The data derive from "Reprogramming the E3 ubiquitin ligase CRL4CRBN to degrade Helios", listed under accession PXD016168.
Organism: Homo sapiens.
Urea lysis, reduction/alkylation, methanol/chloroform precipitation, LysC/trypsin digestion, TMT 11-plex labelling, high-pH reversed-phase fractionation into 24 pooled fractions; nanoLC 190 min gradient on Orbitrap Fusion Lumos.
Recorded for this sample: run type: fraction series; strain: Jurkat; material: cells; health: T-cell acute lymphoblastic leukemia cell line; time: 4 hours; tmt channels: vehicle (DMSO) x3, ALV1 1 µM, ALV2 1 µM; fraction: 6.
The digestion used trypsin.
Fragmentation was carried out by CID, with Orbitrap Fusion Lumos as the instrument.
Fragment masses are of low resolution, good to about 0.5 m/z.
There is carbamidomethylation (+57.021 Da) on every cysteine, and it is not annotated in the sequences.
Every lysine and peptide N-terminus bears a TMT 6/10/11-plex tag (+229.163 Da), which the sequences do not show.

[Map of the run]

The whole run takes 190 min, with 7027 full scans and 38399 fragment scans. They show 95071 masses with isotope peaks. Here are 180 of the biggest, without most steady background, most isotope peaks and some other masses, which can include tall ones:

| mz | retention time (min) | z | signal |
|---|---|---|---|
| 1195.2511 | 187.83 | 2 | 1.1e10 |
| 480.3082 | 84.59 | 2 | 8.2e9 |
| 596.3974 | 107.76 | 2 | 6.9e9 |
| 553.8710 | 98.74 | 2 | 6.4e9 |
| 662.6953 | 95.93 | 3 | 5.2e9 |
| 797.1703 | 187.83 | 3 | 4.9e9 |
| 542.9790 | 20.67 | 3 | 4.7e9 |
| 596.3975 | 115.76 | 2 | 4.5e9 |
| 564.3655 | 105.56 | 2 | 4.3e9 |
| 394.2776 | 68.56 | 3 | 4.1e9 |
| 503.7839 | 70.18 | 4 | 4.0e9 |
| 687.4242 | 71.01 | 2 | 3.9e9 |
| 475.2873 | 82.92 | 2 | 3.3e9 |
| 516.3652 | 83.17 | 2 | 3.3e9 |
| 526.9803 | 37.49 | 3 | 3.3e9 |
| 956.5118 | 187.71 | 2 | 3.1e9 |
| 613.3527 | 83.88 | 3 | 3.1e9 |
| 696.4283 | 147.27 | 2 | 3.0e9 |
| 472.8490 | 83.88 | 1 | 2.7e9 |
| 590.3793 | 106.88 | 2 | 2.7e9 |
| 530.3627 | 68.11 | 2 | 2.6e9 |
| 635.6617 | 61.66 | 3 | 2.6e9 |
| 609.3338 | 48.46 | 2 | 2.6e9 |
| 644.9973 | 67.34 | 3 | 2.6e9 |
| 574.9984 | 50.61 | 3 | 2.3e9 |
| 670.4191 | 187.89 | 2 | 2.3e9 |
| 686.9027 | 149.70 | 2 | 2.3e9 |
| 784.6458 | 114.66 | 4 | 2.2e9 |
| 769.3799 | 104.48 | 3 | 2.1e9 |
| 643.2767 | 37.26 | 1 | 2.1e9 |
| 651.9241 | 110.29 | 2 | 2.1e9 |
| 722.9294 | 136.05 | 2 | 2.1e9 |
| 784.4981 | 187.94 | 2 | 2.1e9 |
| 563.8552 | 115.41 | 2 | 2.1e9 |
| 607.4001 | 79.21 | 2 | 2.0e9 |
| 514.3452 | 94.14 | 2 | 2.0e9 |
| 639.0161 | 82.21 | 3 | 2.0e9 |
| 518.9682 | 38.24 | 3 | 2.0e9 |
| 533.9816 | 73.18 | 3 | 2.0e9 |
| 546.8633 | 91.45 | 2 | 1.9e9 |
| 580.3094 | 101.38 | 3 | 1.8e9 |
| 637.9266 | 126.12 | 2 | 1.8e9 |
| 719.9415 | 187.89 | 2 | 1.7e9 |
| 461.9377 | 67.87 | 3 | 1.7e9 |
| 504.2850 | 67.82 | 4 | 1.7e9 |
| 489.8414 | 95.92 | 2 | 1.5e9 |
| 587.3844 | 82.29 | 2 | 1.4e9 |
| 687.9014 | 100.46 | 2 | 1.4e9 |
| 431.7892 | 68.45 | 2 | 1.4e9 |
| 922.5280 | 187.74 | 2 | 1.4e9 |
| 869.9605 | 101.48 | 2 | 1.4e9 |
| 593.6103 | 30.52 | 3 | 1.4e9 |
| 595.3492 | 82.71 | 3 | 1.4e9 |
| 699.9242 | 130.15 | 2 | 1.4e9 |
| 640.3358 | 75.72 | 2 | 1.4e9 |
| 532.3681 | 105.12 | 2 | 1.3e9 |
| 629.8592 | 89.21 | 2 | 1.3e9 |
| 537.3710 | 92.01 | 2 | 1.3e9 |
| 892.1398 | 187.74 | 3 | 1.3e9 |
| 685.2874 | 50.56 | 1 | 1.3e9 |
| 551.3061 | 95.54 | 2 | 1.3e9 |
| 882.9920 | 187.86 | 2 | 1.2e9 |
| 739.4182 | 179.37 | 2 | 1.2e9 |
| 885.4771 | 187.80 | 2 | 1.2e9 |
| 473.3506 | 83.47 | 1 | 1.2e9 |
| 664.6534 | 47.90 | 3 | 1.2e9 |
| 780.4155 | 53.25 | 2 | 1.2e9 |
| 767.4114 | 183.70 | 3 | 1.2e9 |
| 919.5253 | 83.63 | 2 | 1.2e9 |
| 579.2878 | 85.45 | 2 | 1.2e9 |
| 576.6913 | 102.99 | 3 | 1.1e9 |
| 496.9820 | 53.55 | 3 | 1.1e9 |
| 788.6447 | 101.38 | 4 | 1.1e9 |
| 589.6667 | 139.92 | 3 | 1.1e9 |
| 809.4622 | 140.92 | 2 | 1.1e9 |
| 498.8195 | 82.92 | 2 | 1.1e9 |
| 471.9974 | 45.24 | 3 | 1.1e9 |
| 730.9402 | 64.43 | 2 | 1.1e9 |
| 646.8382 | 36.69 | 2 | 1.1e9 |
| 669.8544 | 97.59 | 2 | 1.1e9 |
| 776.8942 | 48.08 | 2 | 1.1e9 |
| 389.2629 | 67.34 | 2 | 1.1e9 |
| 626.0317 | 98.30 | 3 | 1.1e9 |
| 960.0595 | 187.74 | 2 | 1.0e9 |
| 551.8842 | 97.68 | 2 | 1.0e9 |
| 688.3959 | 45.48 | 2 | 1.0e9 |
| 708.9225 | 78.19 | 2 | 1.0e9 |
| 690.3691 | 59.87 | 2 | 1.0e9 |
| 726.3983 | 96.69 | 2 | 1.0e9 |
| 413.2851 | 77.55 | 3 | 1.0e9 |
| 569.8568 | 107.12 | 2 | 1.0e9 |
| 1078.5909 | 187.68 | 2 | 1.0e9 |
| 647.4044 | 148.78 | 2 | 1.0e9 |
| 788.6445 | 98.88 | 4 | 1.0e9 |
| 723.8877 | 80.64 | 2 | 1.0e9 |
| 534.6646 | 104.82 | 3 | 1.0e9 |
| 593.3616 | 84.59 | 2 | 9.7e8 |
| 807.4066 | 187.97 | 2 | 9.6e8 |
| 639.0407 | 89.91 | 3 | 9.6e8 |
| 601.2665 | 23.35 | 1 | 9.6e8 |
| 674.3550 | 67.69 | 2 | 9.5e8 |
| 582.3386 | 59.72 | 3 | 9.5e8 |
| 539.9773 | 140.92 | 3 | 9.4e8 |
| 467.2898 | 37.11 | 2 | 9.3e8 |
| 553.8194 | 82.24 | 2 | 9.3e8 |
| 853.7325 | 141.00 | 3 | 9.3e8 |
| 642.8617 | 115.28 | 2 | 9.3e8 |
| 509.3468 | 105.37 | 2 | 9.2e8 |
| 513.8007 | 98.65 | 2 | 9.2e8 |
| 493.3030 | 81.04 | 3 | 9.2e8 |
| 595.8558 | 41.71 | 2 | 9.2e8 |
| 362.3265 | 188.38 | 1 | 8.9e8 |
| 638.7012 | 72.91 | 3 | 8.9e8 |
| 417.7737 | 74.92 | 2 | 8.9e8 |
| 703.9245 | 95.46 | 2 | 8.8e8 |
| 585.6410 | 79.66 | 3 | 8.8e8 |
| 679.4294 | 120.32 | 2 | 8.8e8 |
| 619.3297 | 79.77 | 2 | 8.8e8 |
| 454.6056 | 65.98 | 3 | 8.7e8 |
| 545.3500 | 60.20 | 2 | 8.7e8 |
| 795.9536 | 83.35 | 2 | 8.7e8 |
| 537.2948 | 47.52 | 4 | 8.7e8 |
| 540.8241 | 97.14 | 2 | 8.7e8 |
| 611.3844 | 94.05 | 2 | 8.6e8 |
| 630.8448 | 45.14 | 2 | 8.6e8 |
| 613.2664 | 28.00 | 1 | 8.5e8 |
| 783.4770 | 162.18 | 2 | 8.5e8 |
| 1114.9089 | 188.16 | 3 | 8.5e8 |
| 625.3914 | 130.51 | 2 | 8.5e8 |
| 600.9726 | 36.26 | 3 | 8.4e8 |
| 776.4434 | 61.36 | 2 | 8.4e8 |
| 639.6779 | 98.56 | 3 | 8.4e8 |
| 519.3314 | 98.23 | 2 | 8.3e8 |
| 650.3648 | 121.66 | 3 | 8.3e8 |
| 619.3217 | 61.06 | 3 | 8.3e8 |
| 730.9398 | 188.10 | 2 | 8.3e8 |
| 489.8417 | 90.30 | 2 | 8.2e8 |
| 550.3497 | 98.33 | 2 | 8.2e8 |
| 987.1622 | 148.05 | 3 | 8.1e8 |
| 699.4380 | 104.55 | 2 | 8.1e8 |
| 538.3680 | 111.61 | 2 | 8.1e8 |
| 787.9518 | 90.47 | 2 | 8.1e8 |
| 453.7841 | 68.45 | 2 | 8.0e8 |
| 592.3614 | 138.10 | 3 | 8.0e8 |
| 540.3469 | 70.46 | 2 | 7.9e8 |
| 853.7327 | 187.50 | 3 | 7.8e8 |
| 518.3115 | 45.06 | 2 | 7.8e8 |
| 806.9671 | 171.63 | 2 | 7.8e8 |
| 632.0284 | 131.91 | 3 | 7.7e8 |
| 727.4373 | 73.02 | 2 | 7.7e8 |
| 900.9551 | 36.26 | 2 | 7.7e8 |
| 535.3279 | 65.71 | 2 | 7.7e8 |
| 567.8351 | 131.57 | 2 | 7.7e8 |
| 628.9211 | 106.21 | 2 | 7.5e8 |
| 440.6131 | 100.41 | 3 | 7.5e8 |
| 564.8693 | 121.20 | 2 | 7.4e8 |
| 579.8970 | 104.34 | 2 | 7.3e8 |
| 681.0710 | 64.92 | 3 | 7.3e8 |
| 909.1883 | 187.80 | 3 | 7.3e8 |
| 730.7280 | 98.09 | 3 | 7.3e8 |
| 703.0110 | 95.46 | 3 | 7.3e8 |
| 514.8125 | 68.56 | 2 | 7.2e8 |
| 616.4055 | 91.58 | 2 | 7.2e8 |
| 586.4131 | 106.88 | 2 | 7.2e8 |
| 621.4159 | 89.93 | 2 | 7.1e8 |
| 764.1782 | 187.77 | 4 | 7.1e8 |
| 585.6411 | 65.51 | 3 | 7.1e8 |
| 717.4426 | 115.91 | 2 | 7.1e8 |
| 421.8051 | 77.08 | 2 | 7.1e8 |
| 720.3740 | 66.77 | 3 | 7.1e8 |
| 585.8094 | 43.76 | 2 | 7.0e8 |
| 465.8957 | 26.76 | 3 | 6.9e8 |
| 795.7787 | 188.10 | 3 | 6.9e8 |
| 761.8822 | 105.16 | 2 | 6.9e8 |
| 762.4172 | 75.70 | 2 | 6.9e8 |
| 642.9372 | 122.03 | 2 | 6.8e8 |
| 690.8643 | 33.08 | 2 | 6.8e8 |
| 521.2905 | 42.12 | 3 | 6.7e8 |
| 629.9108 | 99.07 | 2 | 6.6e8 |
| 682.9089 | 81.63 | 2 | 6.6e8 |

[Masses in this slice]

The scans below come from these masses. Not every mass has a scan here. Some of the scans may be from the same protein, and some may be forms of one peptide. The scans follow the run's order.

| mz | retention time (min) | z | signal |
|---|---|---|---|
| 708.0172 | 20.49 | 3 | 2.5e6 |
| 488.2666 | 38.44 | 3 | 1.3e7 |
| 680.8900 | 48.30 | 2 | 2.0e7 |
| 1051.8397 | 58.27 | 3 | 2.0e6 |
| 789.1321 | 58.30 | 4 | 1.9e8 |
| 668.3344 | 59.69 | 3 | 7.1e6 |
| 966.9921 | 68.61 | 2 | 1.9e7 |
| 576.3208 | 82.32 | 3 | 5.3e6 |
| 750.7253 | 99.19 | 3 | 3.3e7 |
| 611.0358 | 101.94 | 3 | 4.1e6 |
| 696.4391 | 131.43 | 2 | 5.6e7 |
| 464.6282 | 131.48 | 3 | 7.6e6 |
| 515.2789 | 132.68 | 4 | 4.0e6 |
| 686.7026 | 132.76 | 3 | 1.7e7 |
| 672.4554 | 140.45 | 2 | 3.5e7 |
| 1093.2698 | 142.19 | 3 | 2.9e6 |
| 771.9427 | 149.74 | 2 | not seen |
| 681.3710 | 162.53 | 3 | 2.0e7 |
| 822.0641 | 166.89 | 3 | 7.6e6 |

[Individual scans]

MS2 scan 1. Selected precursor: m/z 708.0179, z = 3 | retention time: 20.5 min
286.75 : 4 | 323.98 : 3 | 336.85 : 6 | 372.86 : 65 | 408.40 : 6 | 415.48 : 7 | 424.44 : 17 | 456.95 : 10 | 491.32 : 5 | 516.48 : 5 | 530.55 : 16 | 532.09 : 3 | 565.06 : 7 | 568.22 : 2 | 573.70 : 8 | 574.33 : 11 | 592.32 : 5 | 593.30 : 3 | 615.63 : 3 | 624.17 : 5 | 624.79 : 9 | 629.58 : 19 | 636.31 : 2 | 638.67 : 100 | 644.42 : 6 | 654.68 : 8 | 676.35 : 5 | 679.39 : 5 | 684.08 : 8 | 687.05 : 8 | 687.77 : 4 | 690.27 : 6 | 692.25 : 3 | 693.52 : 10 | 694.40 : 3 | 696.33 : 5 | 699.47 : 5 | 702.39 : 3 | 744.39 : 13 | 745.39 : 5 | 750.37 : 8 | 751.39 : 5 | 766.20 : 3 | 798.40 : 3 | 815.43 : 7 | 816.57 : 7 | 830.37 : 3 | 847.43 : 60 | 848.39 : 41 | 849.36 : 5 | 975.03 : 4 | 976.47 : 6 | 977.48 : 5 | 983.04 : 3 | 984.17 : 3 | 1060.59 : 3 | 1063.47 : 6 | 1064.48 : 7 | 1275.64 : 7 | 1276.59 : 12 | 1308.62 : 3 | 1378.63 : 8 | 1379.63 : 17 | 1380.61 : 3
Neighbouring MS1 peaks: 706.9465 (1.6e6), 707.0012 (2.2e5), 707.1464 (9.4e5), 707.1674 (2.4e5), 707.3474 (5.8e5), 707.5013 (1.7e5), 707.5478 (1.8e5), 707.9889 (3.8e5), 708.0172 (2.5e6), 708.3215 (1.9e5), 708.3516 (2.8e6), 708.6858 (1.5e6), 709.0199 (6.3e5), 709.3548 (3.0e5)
Sequence: RGEGDAPFSEPGTTSTQR, 99%
Fragment annotation: 491.32 y4, 592.32 y5, 693.52 y6, 750.37 y7, 847.43 y8, 424.44 y8++, 976.47 y9, 1063.47 y10, 1378.63 y13, 286.75 b3++, 744.39 b5, 372.86 b5++, 815.43 b6, 456.95 b7++, 530.55 b8++, 1275.64 b10, 638.67 b10++, 687.05 b11++, 816.57 b14++, 676.35 y6-NH3, 830.37 y8-NH3, 798.40 b6-NH3, 694.40 y6 iso1, 745.39 b5 iso1, 751.39 y7 iso1, 848.39 y8 iso1

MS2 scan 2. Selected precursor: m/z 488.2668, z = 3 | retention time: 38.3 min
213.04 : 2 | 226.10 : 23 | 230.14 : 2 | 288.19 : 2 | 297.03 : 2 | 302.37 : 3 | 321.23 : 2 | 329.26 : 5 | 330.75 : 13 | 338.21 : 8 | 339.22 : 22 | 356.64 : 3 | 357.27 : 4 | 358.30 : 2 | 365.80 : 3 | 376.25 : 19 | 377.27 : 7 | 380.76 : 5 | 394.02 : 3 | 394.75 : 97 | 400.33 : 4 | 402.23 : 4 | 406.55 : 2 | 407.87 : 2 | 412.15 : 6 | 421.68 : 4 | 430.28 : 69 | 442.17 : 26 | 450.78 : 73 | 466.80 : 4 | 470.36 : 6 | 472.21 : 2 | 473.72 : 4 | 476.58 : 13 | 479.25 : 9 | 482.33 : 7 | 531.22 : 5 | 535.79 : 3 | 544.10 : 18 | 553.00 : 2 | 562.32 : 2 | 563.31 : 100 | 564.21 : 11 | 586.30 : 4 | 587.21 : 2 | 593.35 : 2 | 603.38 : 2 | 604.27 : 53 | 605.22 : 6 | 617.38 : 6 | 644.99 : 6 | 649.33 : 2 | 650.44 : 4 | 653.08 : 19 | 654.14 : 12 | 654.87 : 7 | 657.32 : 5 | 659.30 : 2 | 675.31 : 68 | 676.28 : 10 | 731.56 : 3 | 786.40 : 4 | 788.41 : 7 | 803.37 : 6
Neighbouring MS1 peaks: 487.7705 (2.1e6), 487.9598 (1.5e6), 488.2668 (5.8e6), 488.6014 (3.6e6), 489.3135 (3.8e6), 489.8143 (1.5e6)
Sequence: VAYPQADSNLR, 99%
Fragment annotation: 288.19 y2, 604.27 y5, 675.31 y6, 338.21 y6++, 803.37 y7, 450.78 y8++, 329.26 b1, 400.33 b2, 563.31 b3, 330.75 b4++, 788.41 b5, 394.75 b5++, 430.28 b6++, 442.17 y8-NH3++ or y8-H2O++, 479.25 b7-H2O++ or b7-NH3++, 564.21 b3 iso1, 605.22 y5 iso1, 676.28 y6 iso1

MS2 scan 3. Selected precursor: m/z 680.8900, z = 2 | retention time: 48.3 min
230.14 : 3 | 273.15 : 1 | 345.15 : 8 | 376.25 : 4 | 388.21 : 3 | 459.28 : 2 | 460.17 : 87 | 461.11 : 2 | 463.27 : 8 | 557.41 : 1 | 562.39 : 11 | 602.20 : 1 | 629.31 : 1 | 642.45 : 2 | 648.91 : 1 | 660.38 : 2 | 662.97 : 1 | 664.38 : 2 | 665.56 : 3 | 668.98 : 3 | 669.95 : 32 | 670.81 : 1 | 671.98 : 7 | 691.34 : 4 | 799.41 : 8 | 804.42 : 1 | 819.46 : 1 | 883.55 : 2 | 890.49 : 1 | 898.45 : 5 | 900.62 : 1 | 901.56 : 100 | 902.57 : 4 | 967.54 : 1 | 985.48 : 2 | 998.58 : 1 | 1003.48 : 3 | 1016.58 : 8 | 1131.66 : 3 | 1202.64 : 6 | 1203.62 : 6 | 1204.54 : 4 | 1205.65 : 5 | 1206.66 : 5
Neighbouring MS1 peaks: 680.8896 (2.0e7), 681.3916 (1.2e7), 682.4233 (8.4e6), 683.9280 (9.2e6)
Sequence: DDPIEVSK, 99%
Fragment annotation: 376.25 y1, 463.27 y2, 562.39 y3, 691.34 y4, 901.56 y6, 1016.58 y7, 345.15 b1, 460.17 b2, 799.41 b5, 898.45 b6, 985.48 b7, 883.55 y6-H2O, 998.58 y7-H2O, 671.98 p-H2O++, 461.11 b2 iso1, 902.57 y6 iso1

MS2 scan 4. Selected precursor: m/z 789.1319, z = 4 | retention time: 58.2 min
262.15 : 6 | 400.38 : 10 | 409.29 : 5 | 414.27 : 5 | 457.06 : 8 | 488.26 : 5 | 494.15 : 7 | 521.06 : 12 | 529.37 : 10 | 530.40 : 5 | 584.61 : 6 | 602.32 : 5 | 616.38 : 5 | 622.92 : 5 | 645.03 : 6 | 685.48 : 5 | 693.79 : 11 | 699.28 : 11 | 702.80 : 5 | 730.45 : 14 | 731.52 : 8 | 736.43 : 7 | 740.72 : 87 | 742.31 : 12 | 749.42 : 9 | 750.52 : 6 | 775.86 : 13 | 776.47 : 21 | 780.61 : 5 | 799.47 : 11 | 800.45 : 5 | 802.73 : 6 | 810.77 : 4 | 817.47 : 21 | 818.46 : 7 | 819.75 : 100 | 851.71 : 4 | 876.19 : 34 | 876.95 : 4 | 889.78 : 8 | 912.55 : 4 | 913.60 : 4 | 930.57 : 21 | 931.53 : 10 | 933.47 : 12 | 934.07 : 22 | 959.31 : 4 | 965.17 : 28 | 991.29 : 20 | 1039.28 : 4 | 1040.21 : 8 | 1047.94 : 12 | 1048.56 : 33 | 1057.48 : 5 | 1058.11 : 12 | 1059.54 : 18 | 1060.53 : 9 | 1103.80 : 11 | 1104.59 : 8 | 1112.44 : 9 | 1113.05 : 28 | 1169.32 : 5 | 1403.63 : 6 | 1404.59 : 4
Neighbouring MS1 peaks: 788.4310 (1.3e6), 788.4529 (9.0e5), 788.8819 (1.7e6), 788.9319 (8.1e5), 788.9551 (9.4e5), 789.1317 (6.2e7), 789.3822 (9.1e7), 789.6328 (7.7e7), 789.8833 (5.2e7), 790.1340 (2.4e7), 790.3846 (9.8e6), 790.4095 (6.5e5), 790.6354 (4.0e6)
Sequence: ALDSNSLENDDLSAPGREPGHFNPESR, 99%
Fragment annotation: 262.15 y2, 488.26 y4, 602.32 y5, 749.42 y6, 521.06 y9++, 740.72 y13++, 775.86 y14++, 819.75 y15++, 876.19 y16++, 933.47 y17++, 991.29 y18++, 1047.94 y19++, 699.28 y19+++, 1112.44 y20++, 742.31 y20+++, 1169.32 y21++, 414.27 b2, 529.37 b3, 616.38 b4, 730.45 b5, 817.47 b6, 930.57 b7, 1059.54 b8, 1403.63 b11, 1057.48 b18++, 965.17 b25+++, 799.47 b6-H2O, 912.55 b7-H2O, 731.52 b5 iso1, 818.46 b6 iso1, 931.53 b7 iso1, 1060.53 b8 iso1, 1404.59 b11 iso1

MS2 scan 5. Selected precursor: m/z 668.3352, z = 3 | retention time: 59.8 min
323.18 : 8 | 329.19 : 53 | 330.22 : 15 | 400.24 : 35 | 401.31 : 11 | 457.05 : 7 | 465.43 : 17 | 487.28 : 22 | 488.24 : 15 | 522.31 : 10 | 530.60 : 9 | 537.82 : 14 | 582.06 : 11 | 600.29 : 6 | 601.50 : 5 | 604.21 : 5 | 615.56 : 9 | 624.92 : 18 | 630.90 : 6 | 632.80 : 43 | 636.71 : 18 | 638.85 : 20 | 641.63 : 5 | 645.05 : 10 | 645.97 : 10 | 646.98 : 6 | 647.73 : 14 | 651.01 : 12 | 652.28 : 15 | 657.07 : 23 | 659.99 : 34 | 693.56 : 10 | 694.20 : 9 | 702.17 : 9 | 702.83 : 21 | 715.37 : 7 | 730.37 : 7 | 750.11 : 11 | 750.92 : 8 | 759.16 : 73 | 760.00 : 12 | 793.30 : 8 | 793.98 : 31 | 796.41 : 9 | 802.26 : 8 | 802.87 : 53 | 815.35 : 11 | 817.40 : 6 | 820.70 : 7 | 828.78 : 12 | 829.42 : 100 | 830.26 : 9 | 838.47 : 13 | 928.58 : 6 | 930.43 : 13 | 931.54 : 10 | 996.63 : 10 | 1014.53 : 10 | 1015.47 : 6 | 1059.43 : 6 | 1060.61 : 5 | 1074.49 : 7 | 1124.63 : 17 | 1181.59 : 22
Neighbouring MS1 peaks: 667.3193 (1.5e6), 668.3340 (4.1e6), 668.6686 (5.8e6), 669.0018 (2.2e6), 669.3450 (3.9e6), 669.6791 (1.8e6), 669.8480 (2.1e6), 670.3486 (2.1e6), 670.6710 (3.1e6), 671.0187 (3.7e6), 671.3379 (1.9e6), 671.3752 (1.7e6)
Against scan 4, this peptide measures about 1150.51 Da lighter. Shared peaks include scan 4's b5, b6, b7 and b8.
Sequence: ALDSNSLENDDLSAPGR, 90%
Fragment annotation: 329.19 y3, 400.24 y4, 487.28 y5, 600.29 y6, 715.37 y7, 694.20 y13++, 730.37 b5, 817.40 b6, 930.43 b7, 1059.43 b8, 530.60 b8++, 645.05 b10++, 759.16 b12++, 802.87 b13++, 693.56 b11-H2O++, 750.11 b12-H2O++, 401.31 y4 iso1

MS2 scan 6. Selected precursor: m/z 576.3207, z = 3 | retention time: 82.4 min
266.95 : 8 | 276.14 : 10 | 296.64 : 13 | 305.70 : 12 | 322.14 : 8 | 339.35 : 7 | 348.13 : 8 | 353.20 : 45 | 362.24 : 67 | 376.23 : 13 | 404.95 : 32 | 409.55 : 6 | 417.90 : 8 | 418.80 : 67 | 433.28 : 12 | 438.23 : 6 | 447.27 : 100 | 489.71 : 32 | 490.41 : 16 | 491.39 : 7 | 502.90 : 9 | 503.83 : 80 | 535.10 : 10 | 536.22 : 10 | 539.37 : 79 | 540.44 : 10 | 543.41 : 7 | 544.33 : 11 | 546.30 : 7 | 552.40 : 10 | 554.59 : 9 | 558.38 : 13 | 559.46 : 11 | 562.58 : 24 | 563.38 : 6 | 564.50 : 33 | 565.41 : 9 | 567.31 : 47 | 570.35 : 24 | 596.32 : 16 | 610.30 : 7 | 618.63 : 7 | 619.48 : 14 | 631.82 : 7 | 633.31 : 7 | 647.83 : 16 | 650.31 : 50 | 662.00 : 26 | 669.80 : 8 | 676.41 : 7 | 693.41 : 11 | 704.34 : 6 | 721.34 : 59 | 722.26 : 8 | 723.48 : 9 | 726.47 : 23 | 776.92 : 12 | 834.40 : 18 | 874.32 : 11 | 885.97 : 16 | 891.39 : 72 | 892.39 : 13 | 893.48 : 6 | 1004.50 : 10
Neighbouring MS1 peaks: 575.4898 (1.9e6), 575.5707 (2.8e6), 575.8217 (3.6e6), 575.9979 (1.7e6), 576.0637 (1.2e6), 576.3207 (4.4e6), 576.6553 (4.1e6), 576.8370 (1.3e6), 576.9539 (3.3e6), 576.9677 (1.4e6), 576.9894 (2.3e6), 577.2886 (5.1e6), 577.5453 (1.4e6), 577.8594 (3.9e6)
Sequence: AHATLLGLANMETR, 99%
Fragment annotation: 276.14 y2, 536.22 y4, 650.31 y5, 721.34 y6, 834.40 y7, 417.90 y7++, 891.39 y8, 1004.50 y9, 502.90 y9++, 438.23 b2, 610.30 b4, 305.70 b4++, 723.48 b5, 362.24 b5++, 418.80 b6++, 447.27 b7++, 503.83 b8++, 539.37 b9++, 596.32 b10++, 662.00 b11++, 726.47 b12++, 776.92 b13++, 633.31 y5-NH3, 704.34 y6-NH3, 570.35 p-H2O+++, 722.26 y6 iso1, 892.39 y8 iso1

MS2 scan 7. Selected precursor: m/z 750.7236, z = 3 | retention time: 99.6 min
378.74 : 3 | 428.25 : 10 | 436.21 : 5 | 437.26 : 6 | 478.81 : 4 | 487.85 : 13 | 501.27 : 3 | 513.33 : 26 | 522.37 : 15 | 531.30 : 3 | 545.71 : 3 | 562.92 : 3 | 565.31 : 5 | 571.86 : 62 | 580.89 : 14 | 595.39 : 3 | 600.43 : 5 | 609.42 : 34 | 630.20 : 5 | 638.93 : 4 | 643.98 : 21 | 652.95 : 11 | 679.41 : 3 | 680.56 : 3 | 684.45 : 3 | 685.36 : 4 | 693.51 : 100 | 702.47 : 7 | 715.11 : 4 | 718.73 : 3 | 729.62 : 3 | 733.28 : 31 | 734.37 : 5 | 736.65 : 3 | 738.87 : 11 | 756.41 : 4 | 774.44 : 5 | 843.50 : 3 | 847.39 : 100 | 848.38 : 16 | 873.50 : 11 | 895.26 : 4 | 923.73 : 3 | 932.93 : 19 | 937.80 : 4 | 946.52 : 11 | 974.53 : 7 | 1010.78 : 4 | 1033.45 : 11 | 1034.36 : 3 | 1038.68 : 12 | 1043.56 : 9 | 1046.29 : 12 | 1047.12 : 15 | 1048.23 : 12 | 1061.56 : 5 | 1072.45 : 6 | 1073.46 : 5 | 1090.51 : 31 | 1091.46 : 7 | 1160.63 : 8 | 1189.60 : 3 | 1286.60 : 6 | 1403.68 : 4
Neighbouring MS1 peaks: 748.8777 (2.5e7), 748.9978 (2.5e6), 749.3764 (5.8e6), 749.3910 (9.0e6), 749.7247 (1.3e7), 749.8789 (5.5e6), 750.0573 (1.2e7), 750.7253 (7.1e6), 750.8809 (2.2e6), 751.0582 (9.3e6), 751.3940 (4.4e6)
Sequence: SLAEGSVTSVGSVNPAENFR, 99%
Fragment annotation: 436.21 y3, 565.31 y4, 733.28 y6, 847.39 y7, 1033.45 y9, 1090.51 y10, 545.71 y10++, 1189.60 y11, 595.39 y11++, 638.93 y12++, 738.87 y14++, 501.27 b3, 774.44 b6, 873.50 b7, 974.53 b8, 487.85 b8++, 1061.56 b9, 1160.63 b10, 580.89 b10++, 609.42 b11++, 652.95 b12++, 1403.68 b13, 702.47 b13++, 843.50 b16++, 1038.68 b19++, 756.41 b6-H2O, 1043.56 b9-H2O, 571.86 b10-H2O++, 600.43 b11-H2O++, 643.98 b12-H2O++, 693.51 b13-H2O++, 946.52 y8 or a8, 734.37 y6 iso1, 848.38 y7 iso1, 1034.36 y9 iso1, 1091.46 y10 iso1

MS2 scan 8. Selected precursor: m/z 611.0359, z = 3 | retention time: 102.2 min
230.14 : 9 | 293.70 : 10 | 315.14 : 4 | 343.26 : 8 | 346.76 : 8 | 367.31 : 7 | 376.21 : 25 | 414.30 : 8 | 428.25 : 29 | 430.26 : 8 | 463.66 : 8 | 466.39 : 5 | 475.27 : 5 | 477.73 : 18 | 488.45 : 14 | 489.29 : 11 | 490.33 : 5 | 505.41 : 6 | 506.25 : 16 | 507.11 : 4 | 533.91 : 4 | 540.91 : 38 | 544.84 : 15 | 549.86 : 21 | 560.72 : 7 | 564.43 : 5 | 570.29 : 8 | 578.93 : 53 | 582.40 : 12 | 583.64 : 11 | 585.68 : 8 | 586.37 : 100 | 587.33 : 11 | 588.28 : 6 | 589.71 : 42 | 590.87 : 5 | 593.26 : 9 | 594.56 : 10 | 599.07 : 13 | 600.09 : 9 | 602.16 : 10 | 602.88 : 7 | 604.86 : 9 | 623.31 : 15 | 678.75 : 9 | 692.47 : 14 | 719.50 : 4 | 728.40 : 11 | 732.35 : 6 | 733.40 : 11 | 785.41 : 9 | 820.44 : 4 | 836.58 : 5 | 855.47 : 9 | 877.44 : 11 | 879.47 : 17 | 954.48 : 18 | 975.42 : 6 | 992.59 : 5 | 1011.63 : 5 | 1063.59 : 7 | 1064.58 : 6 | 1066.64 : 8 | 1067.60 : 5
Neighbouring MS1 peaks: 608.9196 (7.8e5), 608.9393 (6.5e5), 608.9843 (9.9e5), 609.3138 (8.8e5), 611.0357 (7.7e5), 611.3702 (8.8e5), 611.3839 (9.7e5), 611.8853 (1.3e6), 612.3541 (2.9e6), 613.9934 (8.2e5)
Sequence: VHILYVGSM[Oxidation]PLK, 99%
Fragment annotation: 376.21 y1, 489.29 y2, 586.37 y3, 293.70 y3++, 733.40 y4, 367.31 y4++, 820.44 y5, 877.44 y6, 570.29 y8++, 692.47 b4, 346.76 b4++, 855.47 b5, 428.25 b5++, 954.48 b6, 477.73 b6++, 1011.63 b7, 506.25 b7++, 549.86 b8++, 623.31 b9++, 728.40 b11++, 430.26 y6-H2O++, 540.91 b8-H2O++, 719.50 b11-H2O++, 587.33 y3 iso1

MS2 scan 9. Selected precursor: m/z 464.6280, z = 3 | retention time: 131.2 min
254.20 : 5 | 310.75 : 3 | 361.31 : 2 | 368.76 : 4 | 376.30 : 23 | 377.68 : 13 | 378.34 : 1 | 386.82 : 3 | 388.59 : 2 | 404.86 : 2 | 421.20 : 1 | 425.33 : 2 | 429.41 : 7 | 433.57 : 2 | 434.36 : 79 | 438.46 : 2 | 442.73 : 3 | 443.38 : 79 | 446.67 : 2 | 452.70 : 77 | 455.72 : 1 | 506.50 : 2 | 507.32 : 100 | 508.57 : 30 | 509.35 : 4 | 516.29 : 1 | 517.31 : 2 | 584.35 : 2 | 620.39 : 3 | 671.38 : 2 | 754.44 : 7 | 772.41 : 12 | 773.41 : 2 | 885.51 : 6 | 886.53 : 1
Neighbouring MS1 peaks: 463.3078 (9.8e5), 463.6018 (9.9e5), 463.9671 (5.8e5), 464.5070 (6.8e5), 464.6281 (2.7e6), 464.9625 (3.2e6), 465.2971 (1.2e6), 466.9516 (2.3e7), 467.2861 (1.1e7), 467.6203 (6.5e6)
Sequence: QLLSTIMK, 99%
Fragment annotation: 376.30 y1, 507.32 y2, 254.20 y2++, 620.39 y3, 310.75 y3++, 361.31 y4++, 584.35 b3, 671.38 b4, 772.41 b5, 386.82 b5++, 885.51 b6, 754.44 b5-H2O, 377.68 b5-H2O++, 434.36 b6-H2O++, 443.38 b6++ or a2, 508.57 b7++ or y7-H2O++, 773.41 b5 iso1, 886.53 b6 iso1

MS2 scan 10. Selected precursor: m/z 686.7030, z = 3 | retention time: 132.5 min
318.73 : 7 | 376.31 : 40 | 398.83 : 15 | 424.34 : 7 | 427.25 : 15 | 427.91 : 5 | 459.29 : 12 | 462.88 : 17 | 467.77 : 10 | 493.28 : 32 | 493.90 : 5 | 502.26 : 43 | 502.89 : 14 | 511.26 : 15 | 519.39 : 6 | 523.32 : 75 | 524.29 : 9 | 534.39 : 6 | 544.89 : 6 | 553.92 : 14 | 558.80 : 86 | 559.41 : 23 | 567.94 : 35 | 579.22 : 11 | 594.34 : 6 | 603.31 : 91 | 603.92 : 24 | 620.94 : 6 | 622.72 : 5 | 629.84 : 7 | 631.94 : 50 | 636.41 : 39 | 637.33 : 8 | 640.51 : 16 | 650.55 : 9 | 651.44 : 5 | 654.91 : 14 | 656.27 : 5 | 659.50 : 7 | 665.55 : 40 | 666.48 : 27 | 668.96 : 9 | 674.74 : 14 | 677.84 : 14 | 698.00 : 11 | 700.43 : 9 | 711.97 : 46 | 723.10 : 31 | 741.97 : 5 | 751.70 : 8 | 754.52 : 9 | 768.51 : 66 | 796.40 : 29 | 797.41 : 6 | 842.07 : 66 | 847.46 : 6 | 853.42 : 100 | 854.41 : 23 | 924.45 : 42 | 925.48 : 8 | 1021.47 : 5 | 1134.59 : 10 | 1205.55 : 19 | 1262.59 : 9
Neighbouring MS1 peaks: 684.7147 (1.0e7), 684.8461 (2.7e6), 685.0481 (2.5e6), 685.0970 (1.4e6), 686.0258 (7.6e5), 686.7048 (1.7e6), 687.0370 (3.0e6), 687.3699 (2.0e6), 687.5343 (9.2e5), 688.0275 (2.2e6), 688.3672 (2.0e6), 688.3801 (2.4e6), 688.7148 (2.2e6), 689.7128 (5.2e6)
Sequence: HGYIFSSLAGCLM[Oxidation]K, 99%
Fragment annotation: 376.31 y1, 523.32 y2, 636.41 y3, 318.73 y3++, 796.40 y4, 398.83 y4++, 853.42 y5, 427.25 y5++, 924.45 y6, 462.88 y6++, 519.39 y7++, 700.43 b4, 847.46 b5, 467.77 b6++, 1021.47 b7, 511.26 b7++, 1134.59 b8, 567.94 b8++, 1205.55 b9, 603.31 b9++, 1262.59 b10, 631.94 b10++, 711.97 b11++, 768.51 b12++, 842.07 b13++, 553.92 y8-H2O++, 502.26 b7-H2O++, 558.80 b8-H2O++, 594.34 b9-H2O++, 622.72 b10-H2O++, 524.29 y2 iso1, 637.33 y3 iso1, 797.41 y4 iso1, 854.41 y5 iso1, 925.48 y6 iso1

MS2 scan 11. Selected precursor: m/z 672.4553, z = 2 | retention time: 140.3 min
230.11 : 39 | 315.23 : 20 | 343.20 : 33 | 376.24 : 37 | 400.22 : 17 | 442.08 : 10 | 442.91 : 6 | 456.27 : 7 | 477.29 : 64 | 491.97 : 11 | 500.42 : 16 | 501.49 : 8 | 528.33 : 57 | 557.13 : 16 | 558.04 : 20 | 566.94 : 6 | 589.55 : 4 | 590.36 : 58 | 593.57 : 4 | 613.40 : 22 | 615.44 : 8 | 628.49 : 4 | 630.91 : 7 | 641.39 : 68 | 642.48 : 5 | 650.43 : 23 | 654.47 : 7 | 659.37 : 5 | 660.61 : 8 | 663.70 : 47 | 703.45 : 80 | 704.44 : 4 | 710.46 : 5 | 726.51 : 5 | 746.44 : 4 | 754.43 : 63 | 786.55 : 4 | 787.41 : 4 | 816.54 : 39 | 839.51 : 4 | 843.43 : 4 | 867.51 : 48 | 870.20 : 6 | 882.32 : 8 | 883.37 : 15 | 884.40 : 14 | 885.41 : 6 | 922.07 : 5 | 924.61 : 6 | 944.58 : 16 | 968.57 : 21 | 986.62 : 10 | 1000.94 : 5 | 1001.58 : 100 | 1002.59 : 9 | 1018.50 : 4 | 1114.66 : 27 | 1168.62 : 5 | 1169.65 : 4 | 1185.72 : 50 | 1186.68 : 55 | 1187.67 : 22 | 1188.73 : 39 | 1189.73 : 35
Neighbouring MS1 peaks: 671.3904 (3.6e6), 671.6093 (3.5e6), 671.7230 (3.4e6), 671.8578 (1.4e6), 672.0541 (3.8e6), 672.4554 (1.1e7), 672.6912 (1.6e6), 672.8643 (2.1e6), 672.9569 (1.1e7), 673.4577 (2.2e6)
Sequence: IGQILLTK, 99%
Fragment annotation: 376.24 y1, 477.29 y2, 590.36 y3, 703.45 y4, 816.54 y5, 944.58 y6, 1001.58 y7, 343.20 b1, 400.22 b2, 528.33 b3, 641.39 b4, 754.43 b5, 867.51 b6, 968.57 b7, 315.23 a1, 500.42 a3, 613.40 a4, 726.51 a5, 839.51 a6, 663.70 p-H2O++, 642.48 b4 iso1, 704.44 y4 iso1, 1002.59 y7 iso1

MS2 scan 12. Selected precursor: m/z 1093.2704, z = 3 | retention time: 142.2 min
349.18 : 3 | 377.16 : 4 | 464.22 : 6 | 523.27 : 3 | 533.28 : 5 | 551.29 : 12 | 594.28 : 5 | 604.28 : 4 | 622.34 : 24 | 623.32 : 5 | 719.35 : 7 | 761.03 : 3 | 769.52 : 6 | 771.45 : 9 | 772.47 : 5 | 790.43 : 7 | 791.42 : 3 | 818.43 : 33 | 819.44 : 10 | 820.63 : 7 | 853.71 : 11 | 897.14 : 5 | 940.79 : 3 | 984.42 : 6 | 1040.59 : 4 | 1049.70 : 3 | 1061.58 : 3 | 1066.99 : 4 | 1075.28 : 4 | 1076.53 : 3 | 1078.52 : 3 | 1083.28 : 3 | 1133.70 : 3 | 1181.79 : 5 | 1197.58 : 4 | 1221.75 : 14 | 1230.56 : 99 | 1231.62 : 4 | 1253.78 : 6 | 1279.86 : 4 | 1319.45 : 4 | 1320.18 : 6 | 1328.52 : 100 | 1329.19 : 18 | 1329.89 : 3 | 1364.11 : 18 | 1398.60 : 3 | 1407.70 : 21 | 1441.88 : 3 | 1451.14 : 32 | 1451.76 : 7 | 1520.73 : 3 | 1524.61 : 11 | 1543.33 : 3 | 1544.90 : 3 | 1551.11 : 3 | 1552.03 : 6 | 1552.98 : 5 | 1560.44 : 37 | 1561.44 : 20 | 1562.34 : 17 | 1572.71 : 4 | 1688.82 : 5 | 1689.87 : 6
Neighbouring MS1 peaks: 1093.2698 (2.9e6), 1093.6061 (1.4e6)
Sequence: FSSAPVPPNALSSSPAPNIQTGRPLVLSSR picked at isotope +1, 98%
Fragment annotation: 771.45 y7, 769.52 y14++, 897.14 y17++, 1040.59 y20++, 1181.79 y23++, 1230.56 y24++, 1279.86 y25++, 1328.52 y26++, 1364.11 y27++, 1407.70 y28++, 1451.14 y29++, 377.16 b1, 464.22 b2, 551.29 b3, 622.34 b4, 719.35 b5, 818.43 b6, 1197.58 b10, 1253.78 b23++, 1552.03 b29++, 1441.88 y29-H2O++, 533.28 b3-H2O, 604.28 b4-H2O, 523.27 a3, 594.28 a4, 790.43 a6, 853.71 y16++ or y25+++, 623.32 b4 iso1, 772.47 y7 iso1, 819.44 b6 iso1

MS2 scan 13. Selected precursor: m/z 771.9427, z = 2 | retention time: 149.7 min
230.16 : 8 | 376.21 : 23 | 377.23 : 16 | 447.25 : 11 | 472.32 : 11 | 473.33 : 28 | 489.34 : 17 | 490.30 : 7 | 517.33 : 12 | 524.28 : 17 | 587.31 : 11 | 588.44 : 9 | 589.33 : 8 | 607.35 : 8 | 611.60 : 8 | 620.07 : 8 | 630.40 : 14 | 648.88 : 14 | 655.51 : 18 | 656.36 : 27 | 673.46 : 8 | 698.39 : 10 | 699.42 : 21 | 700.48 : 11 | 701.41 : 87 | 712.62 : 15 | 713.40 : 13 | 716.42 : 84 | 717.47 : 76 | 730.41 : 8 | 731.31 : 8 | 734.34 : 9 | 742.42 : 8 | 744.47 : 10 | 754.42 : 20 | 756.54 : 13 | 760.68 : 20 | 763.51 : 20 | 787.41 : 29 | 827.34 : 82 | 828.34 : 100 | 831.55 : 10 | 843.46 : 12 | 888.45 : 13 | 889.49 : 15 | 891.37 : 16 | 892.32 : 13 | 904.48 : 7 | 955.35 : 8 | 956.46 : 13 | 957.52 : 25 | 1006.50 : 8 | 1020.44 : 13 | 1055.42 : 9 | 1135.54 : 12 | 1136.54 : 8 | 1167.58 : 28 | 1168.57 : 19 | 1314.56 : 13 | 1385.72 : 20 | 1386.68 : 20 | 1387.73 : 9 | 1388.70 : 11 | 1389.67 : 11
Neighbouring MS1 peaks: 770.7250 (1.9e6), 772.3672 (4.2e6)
Sequence: FFMGN[Deamidated]QVLK, 99%
Fragment annotation: 376.21 y1, 489.34 y2, 588.44 y3, 716.42 y4, 831.55 y5, 888.45 y6, 377.23 b1, 524.28 b2, 827.34 b5, 955.35 b6, 1167.58 b8, 472.32 y2-NH3, 699.42 y4-NH3, 700.48 y4-NH3 iso1, 1168.57 b8 iso1

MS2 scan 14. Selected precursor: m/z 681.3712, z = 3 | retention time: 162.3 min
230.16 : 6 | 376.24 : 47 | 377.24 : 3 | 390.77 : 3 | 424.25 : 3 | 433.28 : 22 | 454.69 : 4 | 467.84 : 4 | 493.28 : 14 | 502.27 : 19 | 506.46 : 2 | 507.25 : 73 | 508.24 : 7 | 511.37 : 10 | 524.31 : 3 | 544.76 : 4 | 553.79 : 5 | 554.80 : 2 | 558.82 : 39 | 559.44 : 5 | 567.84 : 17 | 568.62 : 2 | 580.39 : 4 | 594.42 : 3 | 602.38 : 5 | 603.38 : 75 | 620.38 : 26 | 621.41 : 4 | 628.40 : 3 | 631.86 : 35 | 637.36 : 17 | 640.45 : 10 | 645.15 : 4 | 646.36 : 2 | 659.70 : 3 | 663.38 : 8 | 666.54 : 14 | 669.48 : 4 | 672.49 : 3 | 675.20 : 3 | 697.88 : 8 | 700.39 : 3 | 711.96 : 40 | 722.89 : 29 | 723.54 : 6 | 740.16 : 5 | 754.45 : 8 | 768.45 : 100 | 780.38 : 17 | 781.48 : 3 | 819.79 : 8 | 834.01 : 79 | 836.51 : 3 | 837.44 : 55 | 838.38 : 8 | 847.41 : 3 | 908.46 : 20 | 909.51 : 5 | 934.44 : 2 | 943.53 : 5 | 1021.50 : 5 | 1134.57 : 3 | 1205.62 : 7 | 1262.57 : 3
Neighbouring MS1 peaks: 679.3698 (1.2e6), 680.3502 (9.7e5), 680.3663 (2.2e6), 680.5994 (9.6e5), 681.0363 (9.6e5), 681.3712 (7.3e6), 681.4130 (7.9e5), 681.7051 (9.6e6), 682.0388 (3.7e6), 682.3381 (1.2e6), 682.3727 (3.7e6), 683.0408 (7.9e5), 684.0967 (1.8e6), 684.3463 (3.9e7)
Against scan 10, the neutral mass is about 16.00 Da lighter. Shared peaks include scan 10's b8++, b9, b9++, b10, b10++, b11++, b12++ and y1. Shifted by that mass, divided by the ion's charge: scan 10's b13++ to 834.01, y2 to 507.25, y3 to 620.38, y4 to 780.38, y4++ to 390.77.
Sequence: HGYIFSSLAGCLMK, 99%
Fragment annotation: 376.24 y1, 507.25 y2, 620.38 y3, 780.38 y4, 390.77 y4++, 837.44 y5, 908.46 y6, 454.69 y6++, 424.25 b2, 700.39 b4, 847.41 b5, 934.44 b6, 467.84 b6++, 1134.57 b8, 567.84 b8++, 1205.62 b9, 603.38 b9++, 1262.57 b10, 631.86 b10++, 711.96 b11++, 768.45 b12++, 834.01 b13++, 602.38 y3-H2O, 558.82 b8-H2O++, 502.27 b7-H2O++ or y7-H2O++, 511.37 y7++ or b7++, 377.24 y1 iso1, 508.24 y2 iso1, 621.41 y3 iso1, 781.48 y4 iso1, 909.51 y6 iso1

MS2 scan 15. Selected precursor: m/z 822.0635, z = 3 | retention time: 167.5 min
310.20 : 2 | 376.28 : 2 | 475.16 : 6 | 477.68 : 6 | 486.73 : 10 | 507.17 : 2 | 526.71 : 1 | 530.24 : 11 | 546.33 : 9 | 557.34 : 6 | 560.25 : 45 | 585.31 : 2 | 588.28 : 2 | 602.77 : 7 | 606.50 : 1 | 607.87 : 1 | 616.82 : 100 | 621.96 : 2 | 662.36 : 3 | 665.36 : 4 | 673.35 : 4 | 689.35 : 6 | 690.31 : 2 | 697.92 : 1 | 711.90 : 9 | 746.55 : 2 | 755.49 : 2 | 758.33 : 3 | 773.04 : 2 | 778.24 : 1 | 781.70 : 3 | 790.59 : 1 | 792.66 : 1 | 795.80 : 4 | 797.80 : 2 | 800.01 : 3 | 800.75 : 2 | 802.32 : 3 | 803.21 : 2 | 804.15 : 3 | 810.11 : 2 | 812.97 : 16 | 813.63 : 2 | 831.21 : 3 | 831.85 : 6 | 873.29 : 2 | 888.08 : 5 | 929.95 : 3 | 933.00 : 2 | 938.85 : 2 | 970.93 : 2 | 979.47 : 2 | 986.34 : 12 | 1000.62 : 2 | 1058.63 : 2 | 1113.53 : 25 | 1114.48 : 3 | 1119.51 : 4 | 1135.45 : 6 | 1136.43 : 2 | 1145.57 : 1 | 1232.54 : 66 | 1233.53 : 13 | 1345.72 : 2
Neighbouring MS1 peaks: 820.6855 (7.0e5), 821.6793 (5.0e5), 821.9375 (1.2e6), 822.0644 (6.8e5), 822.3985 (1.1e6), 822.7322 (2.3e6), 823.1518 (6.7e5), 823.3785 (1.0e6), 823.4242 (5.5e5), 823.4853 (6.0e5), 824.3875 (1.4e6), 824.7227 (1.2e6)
Sequence: WHTCSAFLPPGDFLVCGDR, 99%
Fragment annotation: 1135.45 y10, 1345.72 y12, 673.35 y12++, 486.73 b6++, 1119.51 b7, 560.25 b7++, 665.36 b9++, 800.01 b12++, 929.95 b14++, 616.82 y11++ or b8++, 1232.54 y11 or b8, 1136.43 y10 iso1

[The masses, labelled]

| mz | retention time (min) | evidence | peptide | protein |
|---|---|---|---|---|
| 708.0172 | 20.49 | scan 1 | RGEGDAPFSEPGTTSTQR | SRRM2 |
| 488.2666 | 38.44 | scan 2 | VAYPQADSNLR | NUP133 |
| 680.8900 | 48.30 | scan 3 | DDPIEVSK | NUP133 |
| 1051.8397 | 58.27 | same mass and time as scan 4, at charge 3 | ALDSNSLENDDLSAPGREPGHFNPESR | LRRFIP1 |
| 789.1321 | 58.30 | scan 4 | ALDSNSLENDDLSAPGREPGHFNPESR | LRRFIP1 |
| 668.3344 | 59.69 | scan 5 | ALDSNSLENDDLSAPGR | LRRFIP1 |
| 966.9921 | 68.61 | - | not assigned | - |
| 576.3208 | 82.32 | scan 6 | AHATLLGLANMETR | NUP133 |
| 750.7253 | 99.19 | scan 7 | SLAEGSVTSVGSVNPAENFR | XRCC5 |
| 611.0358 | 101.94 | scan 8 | VHILYVGSM[Oxidation]PLK | EXOSC1 |
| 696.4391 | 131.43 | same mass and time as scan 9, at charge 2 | QLLSTIMK | NOL11 |
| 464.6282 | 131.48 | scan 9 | QLLSTIMK | NOL11 |
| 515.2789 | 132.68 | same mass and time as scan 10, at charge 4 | HGYIFSSLAGCLM[Oxidation]K | EXOSC1 |
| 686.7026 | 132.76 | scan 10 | HGYIFSSLAGCLM[Oxidation]K | EXOSC1 |
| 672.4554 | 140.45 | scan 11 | IGQILLTK | NCOA6 |
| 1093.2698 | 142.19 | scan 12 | FSSAPVPPNALSSSPAPNIQTGRPLVLSSR picked at isotope +1 | NCOA6 |
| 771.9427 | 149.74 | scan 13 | FFMGN[Deamidated]QVLK | XRCC5 |
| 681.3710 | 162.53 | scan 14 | HGYIFSSLAGCLMK | EXOSC1 |
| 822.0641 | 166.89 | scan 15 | WHTCSAFLPPGDFLVCGDR | WDR6 |

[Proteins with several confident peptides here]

- Scans 2, 3 and 6: 3 peptides of Nuclear pore complex protein Nup133 (NUP133, Q8WUM0). These scans cover residues 788-798, 949-962 and 1090-1097 of its 1156 residues.
- Scans 4 and 5: 2 peptides of Leucine-rich repeat flightless-interacting protein 1 (LRRFIP1, Q32MZ4). These scans cover residues 763-789 of its 808 residues.
- Scans 7 and 13: 2 peptides of X-ray repair cross-complementing protein 5 (XRCC5, P13010). These scans cover residues 355-363 and 580-599 of its 732 residues.
- Scans 8, 10 and 14: 2 peptides of Exosome complex component CSL4 (EXOSC1, Q9Y3B2). These scans cover residues 30-43 and 85-96 of its 195 residues.
- Scans 11 and 12: 2 peptides of Nuclear receptor coactivator 6 (NCOA6, Q14686). These scans cover residues 1708-1737 and 1823-1830 of its 2063 residues.